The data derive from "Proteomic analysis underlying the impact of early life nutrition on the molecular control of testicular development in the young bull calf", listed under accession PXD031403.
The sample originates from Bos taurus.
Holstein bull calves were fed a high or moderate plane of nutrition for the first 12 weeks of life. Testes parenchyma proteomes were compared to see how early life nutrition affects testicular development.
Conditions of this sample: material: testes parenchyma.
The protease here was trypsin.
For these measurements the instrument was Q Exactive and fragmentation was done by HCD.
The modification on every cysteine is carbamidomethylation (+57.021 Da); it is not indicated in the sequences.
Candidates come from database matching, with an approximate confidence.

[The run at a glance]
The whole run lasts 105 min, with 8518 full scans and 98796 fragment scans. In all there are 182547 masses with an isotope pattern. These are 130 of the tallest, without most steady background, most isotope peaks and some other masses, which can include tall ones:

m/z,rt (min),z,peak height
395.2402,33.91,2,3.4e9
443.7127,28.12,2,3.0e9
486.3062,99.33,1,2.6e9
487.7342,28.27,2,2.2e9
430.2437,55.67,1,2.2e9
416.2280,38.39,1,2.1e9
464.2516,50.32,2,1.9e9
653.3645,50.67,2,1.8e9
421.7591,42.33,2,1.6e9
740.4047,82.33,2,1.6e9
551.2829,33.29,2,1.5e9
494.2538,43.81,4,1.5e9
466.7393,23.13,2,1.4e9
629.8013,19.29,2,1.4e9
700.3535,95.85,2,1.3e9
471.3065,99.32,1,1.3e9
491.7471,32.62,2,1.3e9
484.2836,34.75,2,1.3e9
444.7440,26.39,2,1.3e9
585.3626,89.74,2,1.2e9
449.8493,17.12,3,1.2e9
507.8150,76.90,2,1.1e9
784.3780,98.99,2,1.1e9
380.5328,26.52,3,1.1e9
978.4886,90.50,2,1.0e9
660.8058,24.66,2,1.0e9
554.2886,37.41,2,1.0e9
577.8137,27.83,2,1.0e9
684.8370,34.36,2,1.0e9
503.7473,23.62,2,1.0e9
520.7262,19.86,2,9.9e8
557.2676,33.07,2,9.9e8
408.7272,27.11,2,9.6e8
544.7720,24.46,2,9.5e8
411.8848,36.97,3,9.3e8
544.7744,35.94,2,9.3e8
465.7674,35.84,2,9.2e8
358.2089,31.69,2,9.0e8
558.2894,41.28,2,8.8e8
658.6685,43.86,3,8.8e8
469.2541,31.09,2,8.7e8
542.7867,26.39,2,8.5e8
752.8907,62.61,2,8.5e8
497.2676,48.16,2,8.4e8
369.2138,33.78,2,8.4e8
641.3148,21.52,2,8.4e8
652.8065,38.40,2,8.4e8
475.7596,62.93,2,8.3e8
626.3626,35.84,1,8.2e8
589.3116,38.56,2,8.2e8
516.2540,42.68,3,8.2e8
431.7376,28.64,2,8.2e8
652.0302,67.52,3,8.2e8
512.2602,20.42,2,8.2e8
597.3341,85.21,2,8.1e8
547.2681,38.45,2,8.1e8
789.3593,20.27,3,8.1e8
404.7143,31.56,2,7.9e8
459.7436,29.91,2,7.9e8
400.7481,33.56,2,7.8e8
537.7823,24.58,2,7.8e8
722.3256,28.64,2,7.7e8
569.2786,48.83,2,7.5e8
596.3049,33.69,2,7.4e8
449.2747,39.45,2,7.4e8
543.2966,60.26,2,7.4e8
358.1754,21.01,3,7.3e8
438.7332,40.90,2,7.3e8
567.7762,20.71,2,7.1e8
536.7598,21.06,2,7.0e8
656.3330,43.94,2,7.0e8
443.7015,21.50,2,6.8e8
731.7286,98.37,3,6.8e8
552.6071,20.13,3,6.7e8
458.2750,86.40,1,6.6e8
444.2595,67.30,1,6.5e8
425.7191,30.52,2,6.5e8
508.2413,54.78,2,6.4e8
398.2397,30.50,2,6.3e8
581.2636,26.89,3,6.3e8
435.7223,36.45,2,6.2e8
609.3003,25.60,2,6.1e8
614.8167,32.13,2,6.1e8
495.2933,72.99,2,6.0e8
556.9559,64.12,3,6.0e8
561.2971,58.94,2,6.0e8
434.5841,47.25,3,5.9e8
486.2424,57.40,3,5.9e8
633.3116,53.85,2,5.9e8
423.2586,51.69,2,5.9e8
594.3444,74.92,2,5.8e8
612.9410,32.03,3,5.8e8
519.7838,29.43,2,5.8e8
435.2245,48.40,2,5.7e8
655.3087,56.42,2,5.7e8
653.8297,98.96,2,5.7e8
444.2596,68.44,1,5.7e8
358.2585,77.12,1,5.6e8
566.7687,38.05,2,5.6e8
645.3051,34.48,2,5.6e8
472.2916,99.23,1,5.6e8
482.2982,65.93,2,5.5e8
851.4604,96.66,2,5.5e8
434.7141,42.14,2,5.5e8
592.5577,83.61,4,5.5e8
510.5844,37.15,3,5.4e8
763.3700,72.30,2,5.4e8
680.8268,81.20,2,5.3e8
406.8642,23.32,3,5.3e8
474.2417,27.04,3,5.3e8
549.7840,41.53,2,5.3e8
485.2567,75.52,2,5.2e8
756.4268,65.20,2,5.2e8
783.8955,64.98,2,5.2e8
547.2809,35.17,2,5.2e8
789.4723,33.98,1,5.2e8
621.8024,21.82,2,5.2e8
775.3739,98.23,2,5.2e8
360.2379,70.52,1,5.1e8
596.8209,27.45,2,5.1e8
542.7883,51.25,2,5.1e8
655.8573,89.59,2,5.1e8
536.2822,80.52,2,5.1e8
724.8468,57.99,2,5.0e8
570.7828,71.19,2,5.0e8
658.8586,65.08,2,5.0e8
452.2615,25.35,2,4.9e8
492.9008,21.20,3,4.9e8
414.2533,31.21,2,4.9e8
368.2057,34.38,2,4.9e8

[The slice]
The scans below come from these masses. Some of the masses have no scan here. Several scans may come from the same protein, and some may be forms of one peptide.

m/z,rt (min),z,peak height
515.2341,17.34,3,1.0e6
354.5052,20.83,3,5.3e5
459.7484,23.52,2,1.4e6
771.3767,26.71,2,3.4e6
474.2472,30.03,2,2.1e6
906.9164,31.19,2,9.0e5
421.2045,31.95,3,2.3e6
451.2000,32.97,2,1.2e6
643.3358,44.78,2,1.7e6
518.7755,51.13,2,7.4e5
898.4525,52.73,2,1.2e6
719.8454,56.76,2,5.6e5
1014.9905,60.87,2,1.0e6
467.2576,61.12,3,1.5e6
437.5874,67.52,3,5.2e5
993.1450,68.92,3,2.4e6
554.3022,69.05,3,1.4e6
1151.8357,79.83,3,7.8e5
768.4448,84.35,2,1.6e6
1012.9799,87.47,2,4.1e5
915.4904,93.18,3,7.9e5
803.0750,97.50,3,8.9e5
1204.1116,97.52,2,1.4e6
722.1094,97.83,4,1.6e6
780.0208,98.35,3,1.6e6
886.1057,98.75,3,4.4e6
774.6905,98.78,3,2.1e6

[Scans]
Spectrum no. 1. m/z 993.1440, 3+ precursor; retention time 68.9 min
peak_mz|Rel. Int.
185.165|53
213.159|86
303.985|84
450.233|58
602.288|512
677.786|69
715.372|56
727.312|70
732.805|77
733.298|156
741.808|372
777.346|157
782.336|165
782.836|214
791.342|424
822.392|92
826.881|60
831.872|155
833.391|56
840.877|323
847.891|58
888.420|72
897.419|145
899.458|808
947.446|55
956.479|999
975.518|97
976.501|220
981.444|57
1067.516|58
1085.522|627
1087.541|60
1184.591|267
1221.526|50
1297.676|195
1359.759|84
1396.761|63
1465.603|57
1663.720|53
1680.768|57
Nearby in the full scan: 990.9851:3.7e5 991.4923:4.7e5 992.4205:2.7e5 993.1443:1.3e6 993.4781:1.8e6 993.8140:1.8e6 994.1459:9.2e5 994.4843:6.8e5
Call: QSQGQDHLSQEDEVVLVEGPSLPENSR, fairly confident, 90%
Peak assignments:
185.17: internal-VL-CO
213.16: internal-VL
450.23: y(8)²⁺
602.29: y(5)
715.37: y(6)
732.81: b(13)-H2O²⁺
733.30: b(13)-NH3²⁺
741.81: b(13)²⁺
782.34: b(14)-H2O²⁺
782.84: b(14)-NH3²⁺
791.34: b(14)²⁺
831.87: b(15)-H2O²⁺
840.88: b(15)²⁺
888.42: b(16)-H2O²⁺
897.42: b(16)²⁺
899.46: y(8)
956.48: y(9)
981.44: b(9)
1067.52: y(10)-H2O
1085.52: y(10)
1184.59: y(11)
1297.68: y(12)
1663.72: b(15)-NH3

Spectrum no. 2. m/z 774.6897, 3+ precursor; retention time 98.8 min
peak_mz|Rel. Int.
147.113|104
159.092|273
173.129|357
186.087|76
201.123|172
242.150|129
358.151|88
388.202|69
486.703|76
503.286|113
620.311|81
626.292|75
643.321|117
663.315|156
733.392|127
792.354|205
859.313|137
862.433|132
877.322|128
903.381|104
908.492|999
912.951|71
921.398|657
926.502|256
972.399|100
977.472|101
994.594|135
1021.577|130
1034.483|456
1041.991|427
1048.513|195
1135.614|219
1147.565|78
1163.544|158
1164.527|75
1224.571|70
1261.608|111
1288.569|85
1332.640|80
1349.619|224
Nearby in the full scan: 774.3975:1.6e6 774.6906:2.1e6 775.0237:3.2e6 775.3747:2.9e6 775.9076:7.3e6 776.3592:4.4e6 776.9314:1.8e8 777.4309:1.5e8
Call: MAEDEAETIANLIEECGGLEK, confident, 99%
Peak assignments:
147.11: y(1)
503.29: y(5)
663.32: y(6)
792.35: y(7)
859.31: b(8)-H2O
877.32: b(8)
903.38: y(8)-H2O
921.40: y(8)
972.40: b(9)-H2O
1034.48: y(9)
1147.57: y(10)
1261.61: y(11)
1288.57: b(12)
1332.64: y(12)

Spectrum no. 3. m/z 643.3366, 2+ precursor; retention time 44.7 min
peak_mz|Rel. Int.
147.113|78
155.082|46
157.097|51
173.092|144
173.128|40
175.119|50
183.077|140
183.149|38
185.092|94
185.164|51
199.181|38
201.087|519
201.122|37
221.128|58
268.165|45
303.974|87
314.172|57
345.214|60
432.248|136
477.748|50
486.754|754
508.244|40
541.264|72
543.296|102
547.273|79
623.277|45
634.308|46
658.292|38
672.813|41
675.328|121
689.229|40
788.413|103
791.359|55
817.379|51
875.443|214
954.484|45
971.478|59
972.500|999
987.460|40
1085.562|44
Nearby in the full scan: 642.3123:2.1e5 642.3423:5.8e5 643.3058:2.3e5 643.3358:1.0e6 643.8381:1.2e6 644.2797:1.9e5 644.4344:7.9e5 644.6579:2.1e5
Call: EALPSIQDSPTK, confident, 99%
Peak assignments:
147.11: y(1)
157.10: internal-PS-CO
173.09: a(2)
173.13: internal-SI-CO
183.08: b(2)-H2O
185.09: internal-PS
201.09: b(2)
201.12: internal-SI
314.17: b(3)
345.21: y(3)
432.25: y(4)
477.75: y(9)-H2O²⁺
486.75: y(9)²⁺
541.26: internal-PSIQD
543.30: y(10)²⁺
547.27: y(5)
675.33: y(6)
788.41: y(7)
875.44: y(8)
954.48: y(9)-H2O
972.50: y(9)

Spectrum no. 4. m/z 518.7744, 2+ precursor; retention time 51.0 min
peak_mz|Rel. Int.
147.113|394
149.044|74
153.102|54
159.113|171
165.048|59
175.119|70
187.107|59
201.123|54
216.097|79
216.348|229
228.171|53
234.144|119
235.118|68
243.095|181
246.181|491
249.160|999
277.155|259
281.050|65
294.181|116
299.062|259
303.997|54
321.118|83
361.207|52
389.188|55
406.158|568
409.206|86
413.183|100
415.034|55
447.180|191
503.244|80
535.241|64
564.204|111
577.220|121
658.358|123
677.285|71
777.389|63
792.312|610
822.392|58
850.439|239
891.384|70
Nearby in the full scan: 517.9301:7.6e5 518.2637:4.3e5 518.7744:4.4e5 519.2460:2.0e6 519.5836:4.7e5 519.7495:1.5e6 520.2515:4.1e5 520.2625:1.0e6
Call: SVSFEQAIR, tentative, 50%; or anything else, tentative, 50%
Peak assignments:
159.11: a(2)
175.12: y(1)
187.11: b(2)
850.44: y(7)

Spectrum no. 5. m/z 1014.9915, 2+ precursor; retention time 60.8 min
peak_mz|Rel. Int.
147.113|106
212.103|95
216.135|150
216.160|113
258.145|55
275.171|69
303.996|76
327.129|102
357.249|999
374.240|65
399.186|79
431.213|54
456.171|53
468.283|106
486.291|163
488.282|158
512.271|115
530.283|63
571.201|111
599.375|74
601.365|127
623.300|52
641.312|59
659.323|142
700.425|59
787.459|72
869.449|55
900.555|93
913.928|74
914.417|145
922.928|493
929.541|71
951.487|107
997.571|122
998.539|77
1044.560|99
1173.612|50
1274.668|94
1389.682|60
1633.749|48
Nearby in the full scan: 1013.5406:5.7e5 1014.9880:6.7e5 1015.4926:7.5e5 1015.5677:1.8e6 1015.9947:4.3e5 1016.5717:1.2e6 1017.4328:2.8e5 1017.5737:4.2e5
Call: ALPNDEDTEDTNILNVQK, confident, 99%
Peak assignments:
147.11: y(1)
258.15: y(2)-NH3
275.17: y(2)
327.13: internal-PND
374.24: y(3)
456.17: internal-PNDE
488.28: y(4)
571.20: internal-PNDED
601.37: y(5)
913.93: y(16)-H2O²⁺
914.42: y(16)-NH3²⁺
922.93: y(16)²⁺
929.54: y(8)
1044.56: y(9)
1173.61: y(10)
1274.67: y(11)
1389.68: y(12)
1633.75: y(14)

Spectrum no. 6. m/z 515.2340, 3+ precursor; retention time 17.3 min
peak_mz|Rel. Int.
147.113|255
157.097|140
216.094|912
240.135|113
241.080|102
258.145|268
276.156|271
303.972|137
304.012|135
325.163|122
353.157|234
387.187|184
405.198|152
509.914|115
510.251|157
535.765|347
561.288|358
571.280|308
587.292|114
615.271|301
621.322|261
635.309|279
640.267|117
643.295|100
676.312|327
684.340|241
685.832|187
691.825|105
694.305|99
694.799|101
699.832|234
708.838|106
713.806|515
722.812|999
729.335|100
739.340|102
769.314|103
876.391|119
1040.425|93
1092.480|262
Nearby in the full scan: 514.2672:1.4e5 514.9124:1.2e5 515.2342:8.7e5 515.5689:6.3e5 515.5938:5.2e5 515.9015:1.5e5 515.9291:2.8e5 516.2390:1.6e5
Call: VGSAHSEAEN[+0.9840]GVEEK, confident, 99%
Peak assignments:
147.11: y(1)
157.10: b(2)
258.15: y(2)-H2O
276.16: y(2)
353.16: internal-GSAH
387.19: y(3)-H2O
405.20: y(3)
561.29: y(5)
615.27: y(11)²⁺
676.31: y(6)
694.31: y(13)²⁺
713.81: y(14)-H2O²⁺
722.81: y(14)²⁺
739.34: b(8)
876.39: y(8)
1040.43: b(11)
1092.48: y(10)

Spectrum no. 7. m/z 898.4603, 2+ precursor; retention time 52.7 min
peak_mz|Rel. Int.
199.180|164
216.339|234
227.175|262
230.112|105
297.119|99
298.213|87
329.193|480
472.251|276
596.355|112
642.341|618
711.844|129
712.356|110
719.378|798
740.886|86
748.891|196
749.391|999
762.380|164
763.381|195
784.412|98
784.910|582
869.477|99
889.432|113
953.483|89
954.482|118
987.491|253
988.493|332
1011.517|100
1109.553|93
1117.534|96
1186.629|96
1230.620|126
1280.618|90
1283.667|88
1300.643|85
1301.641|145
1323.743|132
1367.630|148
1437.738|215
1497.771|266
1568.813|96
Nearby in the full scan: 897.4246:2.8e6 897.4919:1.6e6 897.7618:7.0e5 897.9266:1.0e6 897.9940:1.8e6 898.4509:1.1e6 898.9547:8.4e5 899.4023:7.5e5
Call: SAAEPGPPGYSVSPAVPGR, fairly confident, 90%
Peak assignments:
230.11: b(3)
329.19: y(3)
596.36: y(6)
642.34: y(13)²⁺
719.38: y(15)²⁺
869.48: y(9)
889.43: precursor-H2O²⁺
1186.63: y(12)
1283.67: y(13)
1437.74: y(15)

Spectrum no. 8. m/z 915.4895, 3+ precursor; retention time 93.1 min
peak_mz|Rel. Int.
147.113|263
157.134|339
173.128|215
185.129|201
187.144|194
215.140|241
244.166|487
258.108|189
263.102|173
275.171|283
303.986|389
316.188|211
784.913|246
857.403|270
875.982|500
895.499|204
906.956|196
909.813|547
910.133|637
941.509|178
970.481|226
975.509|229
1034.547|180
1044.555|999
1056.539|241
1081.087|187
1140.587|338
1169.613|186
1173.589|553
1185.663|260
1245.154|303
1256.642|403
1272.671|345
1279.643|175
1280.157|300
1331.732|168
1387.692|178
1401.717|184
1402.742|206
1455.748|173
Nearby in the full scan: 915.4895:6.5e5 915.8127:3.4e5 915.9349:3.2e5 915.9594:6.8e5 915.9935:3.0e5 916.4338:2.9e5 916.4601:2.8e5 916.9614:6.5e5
Call: ALSGGQSTLFIHAGAPTVSSENFILPK selected as M+2, tentative, 60%; or anything else, tentative, 40%
Peak assignments:
147.11: y(1)
157.13: a(2)
185.13: b(2)
244.17: y(2)
1034.55: y(9)
1279.64: y(25)²⁺
1331.73: y(12)
1402.74: y(13)

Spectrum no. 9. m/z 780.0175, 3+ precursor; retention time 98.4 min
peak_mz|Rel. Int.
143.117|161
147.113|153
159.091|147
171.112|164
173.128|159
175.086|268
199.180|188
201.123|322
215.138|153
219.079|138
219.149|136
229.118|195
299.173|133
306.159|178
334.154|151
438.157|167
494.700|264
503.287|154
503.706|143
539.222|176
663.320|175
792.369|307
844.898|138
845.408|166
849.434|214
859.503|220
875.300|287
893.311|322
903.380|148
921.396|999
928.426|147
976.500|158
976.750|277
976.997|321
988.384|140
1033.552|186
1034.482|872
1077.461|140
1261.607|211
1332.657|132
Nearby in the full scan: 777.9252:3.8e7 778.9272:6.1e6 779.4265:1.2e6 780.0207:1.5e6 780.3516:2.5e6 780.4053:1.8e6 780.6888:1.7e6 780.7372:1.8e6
Against scan 2, this peptide measures about 15.98 Da heavier. The peaks in common include that scan's y(1), y(5), y(6), y(7), y(8), y(9), y(11) and y(12). Moved by the same mass: scan 2's b(8) to 893.31.
Call: M[+15.9949]AEDEAETIANLIEECGGLEK, confident, 99%
Peak assignments:
143.12: internal-GL-CO
147.11: y(1)
171.11: internal-GL
215.14: internal-TI
219.08: b(2)
299.17: internal-IAN
503.29: y(5)
663.32: y(6)
792.37: y(7)
875.30: b(8)-H2O
893.31: b(8)
903.38: y(8)-H2O
921.40: y(8)
988.38: b(9)-H2O
1034.48: y(9)
1077.46: b(10)
1261.61: y(11)
1332.66: y(12)

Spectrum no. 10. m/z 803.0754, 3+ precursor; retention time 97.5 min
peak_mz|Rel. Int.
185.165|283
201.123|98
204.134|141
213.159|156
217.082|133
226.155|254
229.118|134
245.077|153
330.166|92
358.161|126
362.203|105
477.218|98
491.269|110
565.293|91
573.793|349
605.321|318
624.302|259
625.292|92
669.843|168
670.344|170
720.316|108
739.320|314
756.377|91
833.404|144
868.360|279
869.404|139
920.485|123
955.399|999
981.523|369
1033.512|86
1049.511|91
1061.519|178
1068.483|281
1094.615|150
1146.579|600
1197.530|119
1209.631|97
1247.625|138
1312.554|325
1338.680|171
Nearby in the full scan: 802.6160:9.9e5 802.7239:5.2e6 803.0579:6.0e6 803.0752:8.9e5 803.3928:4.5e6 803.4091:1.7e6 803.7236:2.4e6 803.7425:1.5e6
Call: IVSGEAEFVEVTPENLQDFVGK, fairly confident, 90%
Peak assignments:
185.17: a(2)
204.13: y(2)
213.16: b(2)
330.17: internal-EVT
565.29: y(5)
573.79: y(10)²⁺
833.40: b(8)
920.49: y(8)
1061.52: b(10)
1146.58: y(10)
1247.63: y(11)

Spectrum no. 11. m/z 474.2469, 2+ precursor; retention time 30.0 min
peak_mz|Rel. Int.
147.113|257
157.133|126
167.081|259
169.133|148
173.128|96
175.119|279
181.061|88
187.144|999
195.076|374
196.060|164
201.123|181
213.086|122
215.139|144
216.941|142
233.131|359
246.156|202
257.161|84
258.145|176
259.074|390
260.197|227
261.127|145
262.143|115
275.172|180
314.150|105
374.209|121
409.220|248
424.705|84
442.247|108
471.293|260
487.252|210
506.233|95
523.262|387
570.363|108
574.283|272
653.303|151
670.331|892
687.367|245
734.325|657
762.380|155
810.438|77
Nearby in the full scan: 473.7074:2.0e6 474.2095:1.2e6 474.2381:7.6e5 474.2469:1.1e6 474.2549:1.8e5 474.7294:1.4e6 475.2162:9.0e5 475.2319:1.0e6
Call: M[+15.9949]LLSPDQK, confident, 99%
Peak assignments:
147.11: y(1)
233.13: a(2)
257.16: y(2)-H2O
258.15: y(2)-NH3
261.13: b(2)
275.17: y(2)
374.21: b(3)
442.25: precursor-CH4SO²⁺
487.25: y(4)
574.28: y(5)
687.37: y(6)

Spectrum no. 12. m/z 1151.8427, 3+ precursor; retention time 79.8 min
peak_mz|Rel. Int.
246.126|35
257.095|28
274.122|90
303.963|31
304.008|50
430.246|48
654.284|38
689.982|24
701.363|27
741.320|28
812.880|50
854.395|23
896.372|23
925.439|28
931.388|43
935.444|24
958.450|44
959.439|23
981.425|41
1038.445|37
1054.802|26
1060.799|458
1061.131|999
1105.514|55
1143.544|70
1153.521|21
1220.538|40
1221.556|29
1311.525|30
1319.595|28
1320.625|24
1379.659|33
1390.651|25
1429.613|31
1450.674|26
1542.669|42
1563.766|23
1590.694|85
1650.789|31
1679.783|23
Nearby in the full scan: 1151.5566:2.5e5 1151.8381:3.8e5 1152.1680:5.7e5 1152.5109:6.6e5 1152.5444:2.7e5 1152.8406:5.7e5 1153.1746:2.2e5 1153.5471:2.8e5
Call: LCPPEAEEEADVEDASSPHAVDFPCPSSPWK, fairly confident, 90%
Peak assignments:
246.13: a(2)
274.12: b(2)
430.25: y(3)
701.36: y(6)
812.88: y(14)²⁺
935.44: y(17)²⁺
958.45: y(8)
1060.80: y(29)³⁺
1061.13: y(29)³⁺+i
1105.51: y(9)
1220.54: y(10)
1319.60: y(11)
1390.65: y(12)
1590.69: y(29)²⁺

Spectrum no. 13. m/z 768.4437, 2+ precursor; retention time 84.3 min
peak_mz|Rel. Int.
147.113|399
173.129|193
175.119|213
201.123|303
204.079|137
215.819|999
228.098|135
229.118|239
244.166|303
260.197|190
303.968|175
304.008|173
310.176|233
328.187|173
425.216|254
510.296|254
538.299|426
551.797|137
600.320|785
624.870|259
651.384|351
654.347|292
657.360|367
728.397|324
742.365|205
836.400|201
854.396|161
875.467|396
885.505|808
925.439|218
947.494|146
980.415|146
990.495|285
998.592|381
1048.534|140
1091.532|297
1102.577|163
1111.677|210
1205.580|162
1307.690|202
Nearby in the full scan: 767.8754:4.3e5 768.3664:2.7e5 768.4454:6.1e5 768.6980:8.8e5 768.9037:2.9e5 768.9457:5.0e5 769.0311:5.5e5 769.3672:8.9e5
Call: SSLHLIPDNVSLLK, fairly confident, 90%
Peak assignments:
147.11: y(1)
260.20: y(2)
425.22: b(4)
538.30: b(5)
624.87: y(11)²⁺
651.38: b(6)
885.51: y(8)
998.59: y(9)
1111.68: y(10)
Probable second peptide in the scan: GTSVDGHSLASSNTDFAFSLYK [z=3] - y(2) 310.18, y(4) 510.30, y(5) 657.36, y(6) 728.40, b(9) 854.40, y(7) 875.47, b(10) 925.44, y(8) 990.50, y(10) 1205.58

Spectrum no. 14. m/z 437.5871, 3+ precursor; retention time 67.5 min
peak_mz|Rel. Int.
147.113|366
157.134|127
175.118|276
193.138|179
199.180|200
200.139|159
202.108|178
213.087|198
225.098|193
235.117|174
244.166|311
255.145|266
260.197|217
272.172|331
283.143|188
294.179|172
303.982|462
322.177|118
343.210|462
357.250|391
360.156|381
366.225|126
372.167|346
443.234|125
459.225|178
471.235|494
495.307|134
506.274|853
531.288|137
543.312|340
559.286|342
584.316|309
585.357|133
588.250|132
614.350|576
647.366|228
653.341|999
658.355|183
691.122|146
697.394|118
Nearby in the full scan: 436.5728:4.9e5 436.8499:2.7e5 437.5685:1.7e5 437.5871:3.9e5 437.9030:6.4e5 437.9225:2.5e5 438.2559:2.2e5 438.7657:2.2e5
Call: SHFVLIAGEPLK, confident, 99%
Peak assignments:
147.11: y(1)
225.10: b(2)
260.20: y(2)
357.25: y(3)
372.17: b(3)
471.24: b(4)
543.31: y(5)
584.32: b(5)
614.35: y(6)

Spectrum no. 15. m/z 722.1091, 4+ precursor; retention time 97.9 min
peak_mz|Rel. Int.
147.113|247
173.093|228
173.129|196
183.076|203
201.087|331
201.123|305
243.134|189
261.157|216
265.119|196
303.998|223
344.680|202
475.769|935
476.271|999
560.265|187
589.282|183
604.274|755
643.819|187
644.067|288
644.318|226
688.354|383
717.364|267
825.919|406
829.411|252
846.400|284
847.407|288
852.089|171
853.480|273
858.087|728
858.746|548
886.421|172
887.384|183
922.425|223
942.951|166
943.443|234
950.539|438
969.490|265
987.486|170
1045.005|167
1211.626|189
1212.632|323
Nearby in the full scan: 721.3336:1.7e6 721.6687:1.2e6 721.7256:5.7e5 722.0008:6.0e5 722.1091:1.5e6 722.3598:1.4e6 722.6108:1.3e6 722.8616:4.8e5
Call: EALPSWLHWDPQSHTLEGLPLDTDK, fairly confident, 90%
Peak assignments:
147.11: y(1)
173.09: a(2)
183.08: b(2)-H2O
201.09: b(2)
344.68: y(6)²⁺
643.82: y(22)⁴⁺
644.07: y(22)⁴⁺+i
644.32: y(22)⁴⁺+2i
688.35: y(6)
825.92: y(15)²⁺
858.09: y(22)³⁺
969.49: y(9)-H2O
1045.01: y(18)²⁺

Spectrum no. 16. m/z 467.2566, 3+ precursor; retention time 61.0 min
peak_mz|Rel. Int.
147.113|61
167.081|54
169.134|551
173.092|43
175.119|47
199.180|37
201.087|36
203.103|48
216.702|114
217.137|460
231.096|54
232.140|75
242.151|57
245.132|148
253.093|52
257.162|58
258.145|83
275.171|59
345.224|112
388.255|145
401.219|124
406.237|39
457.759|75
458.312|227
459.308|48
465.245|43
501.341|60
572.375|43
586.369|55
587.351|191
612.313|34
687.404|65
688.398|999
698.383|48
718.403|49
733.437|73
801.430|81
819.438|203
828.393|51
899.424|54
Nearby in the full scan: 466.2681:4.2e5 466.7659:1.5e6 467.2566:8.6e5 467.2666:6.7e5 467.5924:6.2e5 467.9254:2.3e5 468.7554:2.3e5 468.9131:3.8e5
Call: LVHDFTDAIIQK, fairly confident, 90%
Peak assignments:
147.11: y(1)
257.16: y(2)-H2O
258.15: y(2)-NH3
275.17: y(2)
388.26: y(3)
465.25: b(4)
501.34: y(4)
572.38: y(5)
612.31: b(5)
687.40: y(6)
828.39: b(7)
899.42: b(8)

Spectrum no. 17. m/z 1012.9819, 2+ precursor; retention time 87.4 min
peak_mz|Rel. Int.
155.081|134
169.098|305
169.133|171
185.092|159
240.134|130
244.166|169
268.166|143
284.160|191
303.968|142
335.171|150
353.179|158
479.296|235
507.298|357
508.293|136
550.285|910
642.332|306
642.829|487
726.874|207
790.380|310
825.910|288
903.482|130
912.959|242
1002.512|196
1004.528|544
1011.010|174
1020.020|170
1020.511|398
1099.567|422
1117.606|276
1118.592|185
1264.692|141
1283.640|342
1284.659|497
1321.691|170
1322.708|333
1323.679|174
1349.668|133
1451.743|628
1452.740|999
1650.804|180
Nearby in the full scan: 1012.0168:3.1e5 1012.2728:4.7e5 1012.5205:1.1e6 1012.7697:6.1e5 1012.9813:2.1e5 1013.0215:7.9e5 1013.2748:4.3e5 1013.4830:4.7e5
Call: ATDSPECFLTIQDELASK, fairly confident, 90%
Peak assignments:
155.08: b(2)-H2O
790.38: y(7)
825.91: y(14)²⁺
903.48: y(8)
1004.53: y(9)
1117.61: y(10)
1264.69: y(11)
1650.80: y(14)

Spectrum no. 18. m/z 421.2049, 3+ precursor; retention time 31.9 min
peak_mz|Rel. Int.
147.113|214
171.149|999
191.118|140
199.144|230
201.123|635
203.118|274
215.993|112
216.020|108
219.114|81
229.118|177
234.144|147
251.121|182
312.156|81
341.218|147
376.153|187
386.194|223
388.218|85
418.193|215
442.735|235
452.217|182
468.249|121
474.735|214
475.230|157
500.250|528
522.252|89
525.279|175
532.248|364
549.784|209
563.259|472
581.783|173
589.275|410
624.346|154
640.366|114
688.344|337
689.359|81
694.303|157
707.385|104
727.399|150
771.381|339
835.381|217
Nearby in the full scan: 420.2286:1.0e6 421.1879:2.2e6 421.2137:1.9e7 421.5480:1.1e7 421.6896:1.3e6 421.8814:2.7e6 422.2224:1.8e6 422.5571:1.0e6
Call: AFLMQHDSANK, tentative, 60%; or anything else, tentative, 40%
Peak assignments:
147.11: y(1)
191.12: a(2)
219.11: b(2)
522.25: y(9)²⁺
Probable second peptide in the scan: VVDLM[+15.9949]VHM[+15.9949]ASK [z=3] - b(2) 199.14, y(2) 234.14, y(4) 452.22, y(5) 589.28, y(6) 688.34, y(7) 835.38

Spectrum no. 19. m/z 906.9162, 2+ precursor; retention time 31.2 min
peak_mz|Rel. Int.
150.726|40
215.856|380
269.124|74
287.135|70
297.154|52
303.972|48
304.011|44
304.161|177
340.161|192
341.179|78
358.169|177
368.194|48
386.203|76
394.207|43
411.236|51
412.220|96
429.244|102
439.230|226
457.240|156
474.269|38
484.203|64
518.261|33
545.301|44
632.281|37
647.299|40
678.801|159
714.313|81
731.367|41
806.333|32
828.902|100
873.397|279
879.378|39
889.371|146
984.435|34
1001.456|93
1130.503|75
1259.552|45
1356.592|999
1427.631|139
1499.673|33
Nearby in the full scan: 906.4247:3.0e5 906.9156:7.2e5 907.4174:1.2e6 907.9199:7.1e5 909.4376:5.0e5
Call: VGGTAAPEEQPEEVDER, confident, 99%
Peak assignments:
287.14: y(2)-NH3
297.15: b(4)-H2O
304.16: y(2)
368.19: b(5)-H2O
386.20: b(5)
429.24: a(6)
439.23: b(6)-H2O
457.24: b(6)
484.20: internal-PEEQ
518.26: y(4)
647.30: y(5)
678.80: y(11)²⁺
714.31: y(12)²⁺
873.40: y(7)
984.44: y(8)-NH3
1001.46: y(8)
1130.50: y(9)
1259.55: y(10)
1356.59: y(11)
1427.63: y(12)

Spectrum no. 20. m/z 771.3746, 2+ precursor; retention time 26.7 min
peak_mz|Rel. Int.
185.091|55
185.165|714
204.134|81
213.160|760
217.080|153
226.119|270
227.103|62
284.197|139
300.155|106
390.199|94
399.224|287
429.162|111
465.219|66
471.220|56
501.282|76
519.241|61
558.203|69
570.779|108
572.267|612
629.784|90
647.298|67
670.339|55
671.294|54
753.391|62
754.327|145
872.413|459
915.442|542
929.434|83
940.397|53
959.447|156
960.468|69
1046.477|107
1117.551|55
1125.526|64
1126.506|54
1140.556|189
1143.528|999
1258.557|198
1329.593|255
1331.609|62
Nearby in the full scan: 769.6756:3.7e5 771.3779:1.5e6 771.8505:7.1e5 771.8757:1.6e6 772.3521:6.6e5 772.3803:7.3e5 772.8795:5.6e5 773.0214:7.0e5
Call: VLADPSSPQQEGEGK, confident, 99%
Peak assignments:
185.09: internal-PS
185.17: a(2)
204.13: y(2)
213.16: b(2)
226.12: internal-PQ
284.20: b(3)
300.16: internal-LAD
390.20: y(4)
399.22: b(4)
471.22: y(9)-H2O²⁺
519.24: y(5)
572.27: y(11)²⁺
629.78: y(12)²⁺
647.30: y(6)
670.34: b(7)
872.41: y(8)
959.45: y(9)
1046.48: y(10)
1125.53: y(11)-H2O
1126.51: y(11)-NH3
1143.53: y(11)
1258.56: y(12)
1329.59: y(13)

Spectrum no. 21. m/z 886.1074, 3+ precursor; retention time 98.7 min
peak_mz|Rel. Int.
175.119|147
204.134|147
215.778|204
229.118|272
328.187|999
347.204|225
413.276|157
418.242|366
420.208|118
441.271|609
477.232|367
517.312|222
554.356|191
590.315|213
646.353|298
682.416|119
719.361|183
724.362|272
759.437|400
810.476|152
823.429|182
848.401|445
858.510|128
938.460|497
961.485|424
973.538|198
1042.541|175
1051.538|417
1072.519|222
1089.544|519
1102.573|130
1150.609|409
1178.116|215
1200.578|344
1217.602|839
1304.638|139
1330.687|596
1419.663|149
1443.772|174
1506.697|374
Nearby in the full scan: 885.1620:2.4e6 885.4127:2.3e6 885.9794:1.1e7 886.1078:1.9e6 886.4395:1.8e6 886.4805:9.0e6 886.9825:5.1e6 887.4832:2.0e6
Call: HTLDSGLVDLVSDSDEDVLEVATAR, confident, 99%
Peak assignments:
175.12: y(1)
229.12: internal-LD
328.19: internal-LVD
347.20: y(3)
418.24: y(4)
441.27: internal-LVDL
517.31: y(5)
646.35: y(6)
724.36: b(7)
759.44: y(7)
823.43: b(8)
858.51: y(8)
938.46: b(9)
973.54: y(9)
1051.54: b(10)
1102.57: y(10)
1150.61: b(11)
1200.58: y(11)-NH3
1217.60: y(11)
1304.64: y(12)
1419.66: y(13)
1506.70: y(14)

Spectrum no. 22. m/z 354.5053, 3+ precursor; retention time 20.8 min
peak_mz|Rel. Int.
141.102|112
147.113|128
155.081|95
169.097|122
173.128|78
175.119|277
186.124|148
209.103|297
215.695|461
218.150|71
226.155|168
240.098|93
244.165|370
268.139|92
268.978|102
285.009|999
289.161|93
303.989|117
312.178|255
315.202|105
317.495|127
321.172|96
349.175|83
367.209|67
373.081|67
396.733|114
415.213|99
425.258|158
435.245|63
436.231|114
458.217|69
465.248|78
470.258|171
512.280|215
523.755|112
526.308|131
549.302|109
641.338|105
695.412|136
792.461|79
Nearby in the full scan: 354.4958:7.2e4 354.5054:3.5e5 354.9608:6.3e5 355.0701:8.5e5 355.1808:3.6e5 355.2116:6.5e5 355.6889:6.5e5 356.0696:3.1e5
Call: EQYDTIHR, confident, 99%
Peak assignments:
175.12: y(1)
240.10: b(2)-H2O
312.18: y(2)
321.17: y(5)²⁺
425.26: y(3)
458.22: y(7)-NH3²⁺
526.31: y(4)
641.34: y(5)

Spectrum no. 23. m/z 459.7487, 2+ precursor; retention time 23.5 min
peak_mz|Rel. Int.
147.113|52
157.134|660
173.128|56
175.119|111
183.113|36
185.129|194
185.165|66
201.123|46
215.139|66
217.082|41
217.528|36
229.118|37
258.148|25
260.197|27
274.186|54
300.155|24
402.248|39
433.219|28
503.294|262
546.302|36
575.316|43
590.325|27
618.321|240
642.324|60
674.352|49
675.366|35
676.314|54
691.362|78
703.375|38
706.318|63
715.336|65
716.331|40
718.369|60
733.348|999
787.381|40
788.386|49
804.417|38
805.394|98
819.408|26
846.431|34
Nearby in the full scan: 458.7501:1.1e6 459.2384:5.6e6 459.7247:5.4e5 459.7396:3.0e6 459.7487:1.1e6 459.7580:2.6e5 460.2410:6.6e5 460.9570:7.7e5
Call: INTDVTGAK, fairly confident, 90%
Peak assignments:
147.11: y(1)
201.12: y(2)-NH3
258.15: y(3)-NH3
590.33: y(6)
691.36: y(7)
787.38: y(8)-H2O
788.39: y(8)-NH3
805.39: y(8)

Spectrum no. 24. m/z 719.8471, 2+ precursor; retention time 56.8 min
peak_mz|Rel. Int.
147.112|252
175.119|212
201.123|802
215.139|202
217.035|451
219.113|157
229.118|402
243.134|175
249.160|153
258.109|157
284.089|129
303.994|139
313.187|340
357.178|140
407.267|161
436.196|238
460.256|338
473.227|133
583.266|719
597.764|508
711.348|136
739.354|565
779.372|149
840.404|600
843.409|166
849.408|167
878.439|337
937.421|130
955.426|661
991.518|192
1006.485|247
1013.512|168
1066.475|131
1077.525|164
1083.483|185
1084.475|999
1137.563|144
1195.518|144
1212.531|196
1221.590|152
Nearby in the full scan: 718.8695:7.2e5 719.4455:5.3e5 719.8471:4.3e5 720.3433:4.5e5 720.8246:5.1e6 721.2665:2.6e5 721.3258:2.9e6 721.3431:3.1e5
Call: ELLSM[+15.9949]TLQCAEK, fairly confident, 90%
Peak assignments:
147.11: y(1)
215.14: a(2)
243.13: b(2)
711.35: precursor-NH3²⁺
849.41: y(7)
1066.48: y(9)-NH3
1083.48: y(9)
Probable second peptide in the scan: DLQEDTGVFTCR [z=2] - y(1) 175.12, b(2) 229.12, b(3) 357.18, y(3) 436.20, y(4) 583.27, y(6) 739.35, y(7) 840.40, y(8) 955.43, y(9) 1084.48, y(10) 1212.53

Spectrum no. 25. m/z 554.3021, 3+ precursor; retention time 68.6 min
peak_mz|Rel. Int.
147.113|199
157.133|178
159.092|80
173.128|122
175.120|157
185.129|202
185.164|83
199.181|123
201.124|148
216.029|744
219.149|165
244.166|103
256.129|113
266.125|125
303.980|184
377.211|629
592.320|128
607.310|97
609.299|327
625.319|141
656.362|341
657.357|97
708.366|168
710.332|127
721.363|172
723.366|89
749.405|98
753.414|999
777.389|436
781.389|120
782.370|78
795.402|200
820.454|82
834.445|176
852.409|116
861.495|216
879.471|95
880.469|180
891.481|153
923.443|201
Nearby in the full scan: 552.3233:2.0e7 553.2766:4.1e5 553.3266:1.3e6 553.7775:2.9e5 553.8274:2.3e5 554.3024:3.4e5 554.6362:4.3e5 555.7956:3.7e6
Call: HQTLEVSLPPDSPLK, confident, 99%
Peak assignments:
147.11: y(1)
173.13: internal-SL-CO
201.12: internal-SL
266.13: b(2)
377.21: y(7)²⁺
607.31: internal-PPDSPL
609.30: b(5)
656.36: y(6)
708.37: b(6)
753.41: y(7)
777.39: b(7)-H2O
795.40: b(7)

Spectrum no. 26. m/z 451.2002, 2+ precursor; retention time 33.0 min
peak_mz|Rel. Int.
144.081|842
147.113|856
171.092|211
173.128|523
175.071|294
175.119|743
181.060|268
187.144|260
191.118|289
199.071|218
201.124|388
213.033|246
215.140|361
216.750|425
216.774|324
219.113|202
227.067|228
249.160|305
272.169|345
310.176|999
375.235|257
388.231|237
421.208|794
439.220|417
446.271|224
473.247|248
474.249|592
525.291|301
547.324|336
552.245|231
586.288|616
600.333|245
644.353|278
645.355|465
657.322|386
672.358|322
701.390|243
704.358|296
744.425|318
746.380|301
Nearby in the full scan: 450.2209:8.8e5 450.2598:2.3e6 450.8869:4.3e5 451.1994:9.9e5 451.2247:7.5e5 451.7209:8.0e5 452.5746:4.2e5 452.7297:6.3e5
Call: EDAFEYK, confident, 99%
Peak assignments:
147.11: y(1)
227.07: b(2)-H2O
310.18: y(2)
421.21: y(3)-H2O
439.22: y(3)
586.29: y(4)
657.32: y(5)

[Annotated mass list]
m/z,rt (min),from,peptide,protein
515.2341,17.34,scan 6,VGSAHSEAEN[+0.9840]GVEEK,GRAMD2B
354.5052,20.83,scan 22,EQYDTIHR,CWC22
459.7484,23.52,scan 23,INTDVTGAK,ZNF644
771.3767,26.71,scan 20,VLADPSSPQQEGEGK,Trans-golgi network protein 2 (F6RJ01)
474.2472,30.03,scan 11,M[+15.9949]LLSPDQK,HEPACAM
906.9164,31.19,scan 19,VGGTAAPEEQPEEVDER,LENG1
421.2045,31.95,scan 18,AFLMQHDSANK (uncertain),"LONP1, if the peptide is right"
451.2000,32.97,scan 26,EDAFEYK,MPHOSPH10
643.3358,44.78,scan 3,EALPSIQDSPTK,ALG5
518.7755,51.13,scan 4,SVSFEQAIR (only a guess),"KRR1, if the peptide is right"
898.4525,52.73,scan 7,SAAEPGPPGYSVSPAVPGR,HEPACAM
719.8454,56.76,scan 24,ELLSM[+15.9949]TLQCAEK,WDR91
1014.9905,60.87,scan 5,ALPNDEDTEDTNILNVQK,MPHOSPH10
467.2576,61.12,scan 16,LVHDFTDAIIQK,Cytochrome P450 family 4 subfamily F member 3 (A0AAA9T2J3)
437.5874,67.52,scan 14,SHFVLIAGEPLK,PIR
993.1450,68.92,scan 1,QSQGQDHLSQEDEVVLVEGPSLPENSR,NFATC2IP
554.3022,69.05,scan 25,HQTLEVSLPPDSPLK,NFATC2IP
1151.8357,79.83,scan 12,LCPPEAEEEADVEDASSPHAVDFPCPSSPWK,NFATC2IP
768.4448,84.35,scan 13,SSLHLIPDNVSLLK,NFATC2IP
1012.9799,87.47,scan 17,ATDSPECFLTIQDELASK,MPHOSPH10
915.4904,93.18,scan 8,ALSGGQSTLFIHAGAPTVSSENFILPK selected as M+2 (uncertain),"ZNF644, if the peptide is right"
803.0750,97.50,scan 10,IVSGEAEFVEVTPENLQDFVGK,LONP1
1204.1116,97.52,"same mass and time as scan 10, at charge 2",IVSGEAEFVEVTPENLQDFVGK,LONP1
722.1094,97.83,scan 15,EALPSWLHWDPQSHTLEGLPLDTDK,DAG1
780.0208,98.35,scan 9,M[+15.9949]AEDEAETIANLIEECGGLEK,KPNA4
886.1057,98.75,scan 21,HTLDSGLVDLVSDSDEDVLEVATAR,NFATC2IP
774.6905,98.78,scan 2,MAEDEAETIANLIEECGGLEK,KPNA4

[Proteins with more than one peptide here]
- Scans 1, 12, 13, 21 and 25: 5 peptides of NFATC2-interacting protein (NFATC2IP, F6QF17). These scans cover residues 40-64, 131-175, 235-261 and 356-370 of its 424 residues.
- Scans 5, 17 and 26: 3 peptides of U3 small nucleolar ribonucleoprotein protein MPP10 (MPHOSPH10, F1MQV1). These scans cover residues 21-38, 339-356 and 461-467 of its 693 residues.
- Scans 7 and 11: 2 peptides of Hepatic and glial cell adhesion molecule (HEPACAM, A4FUY1). These scans cover residues 193-200 and 333-351 of its 418 residues.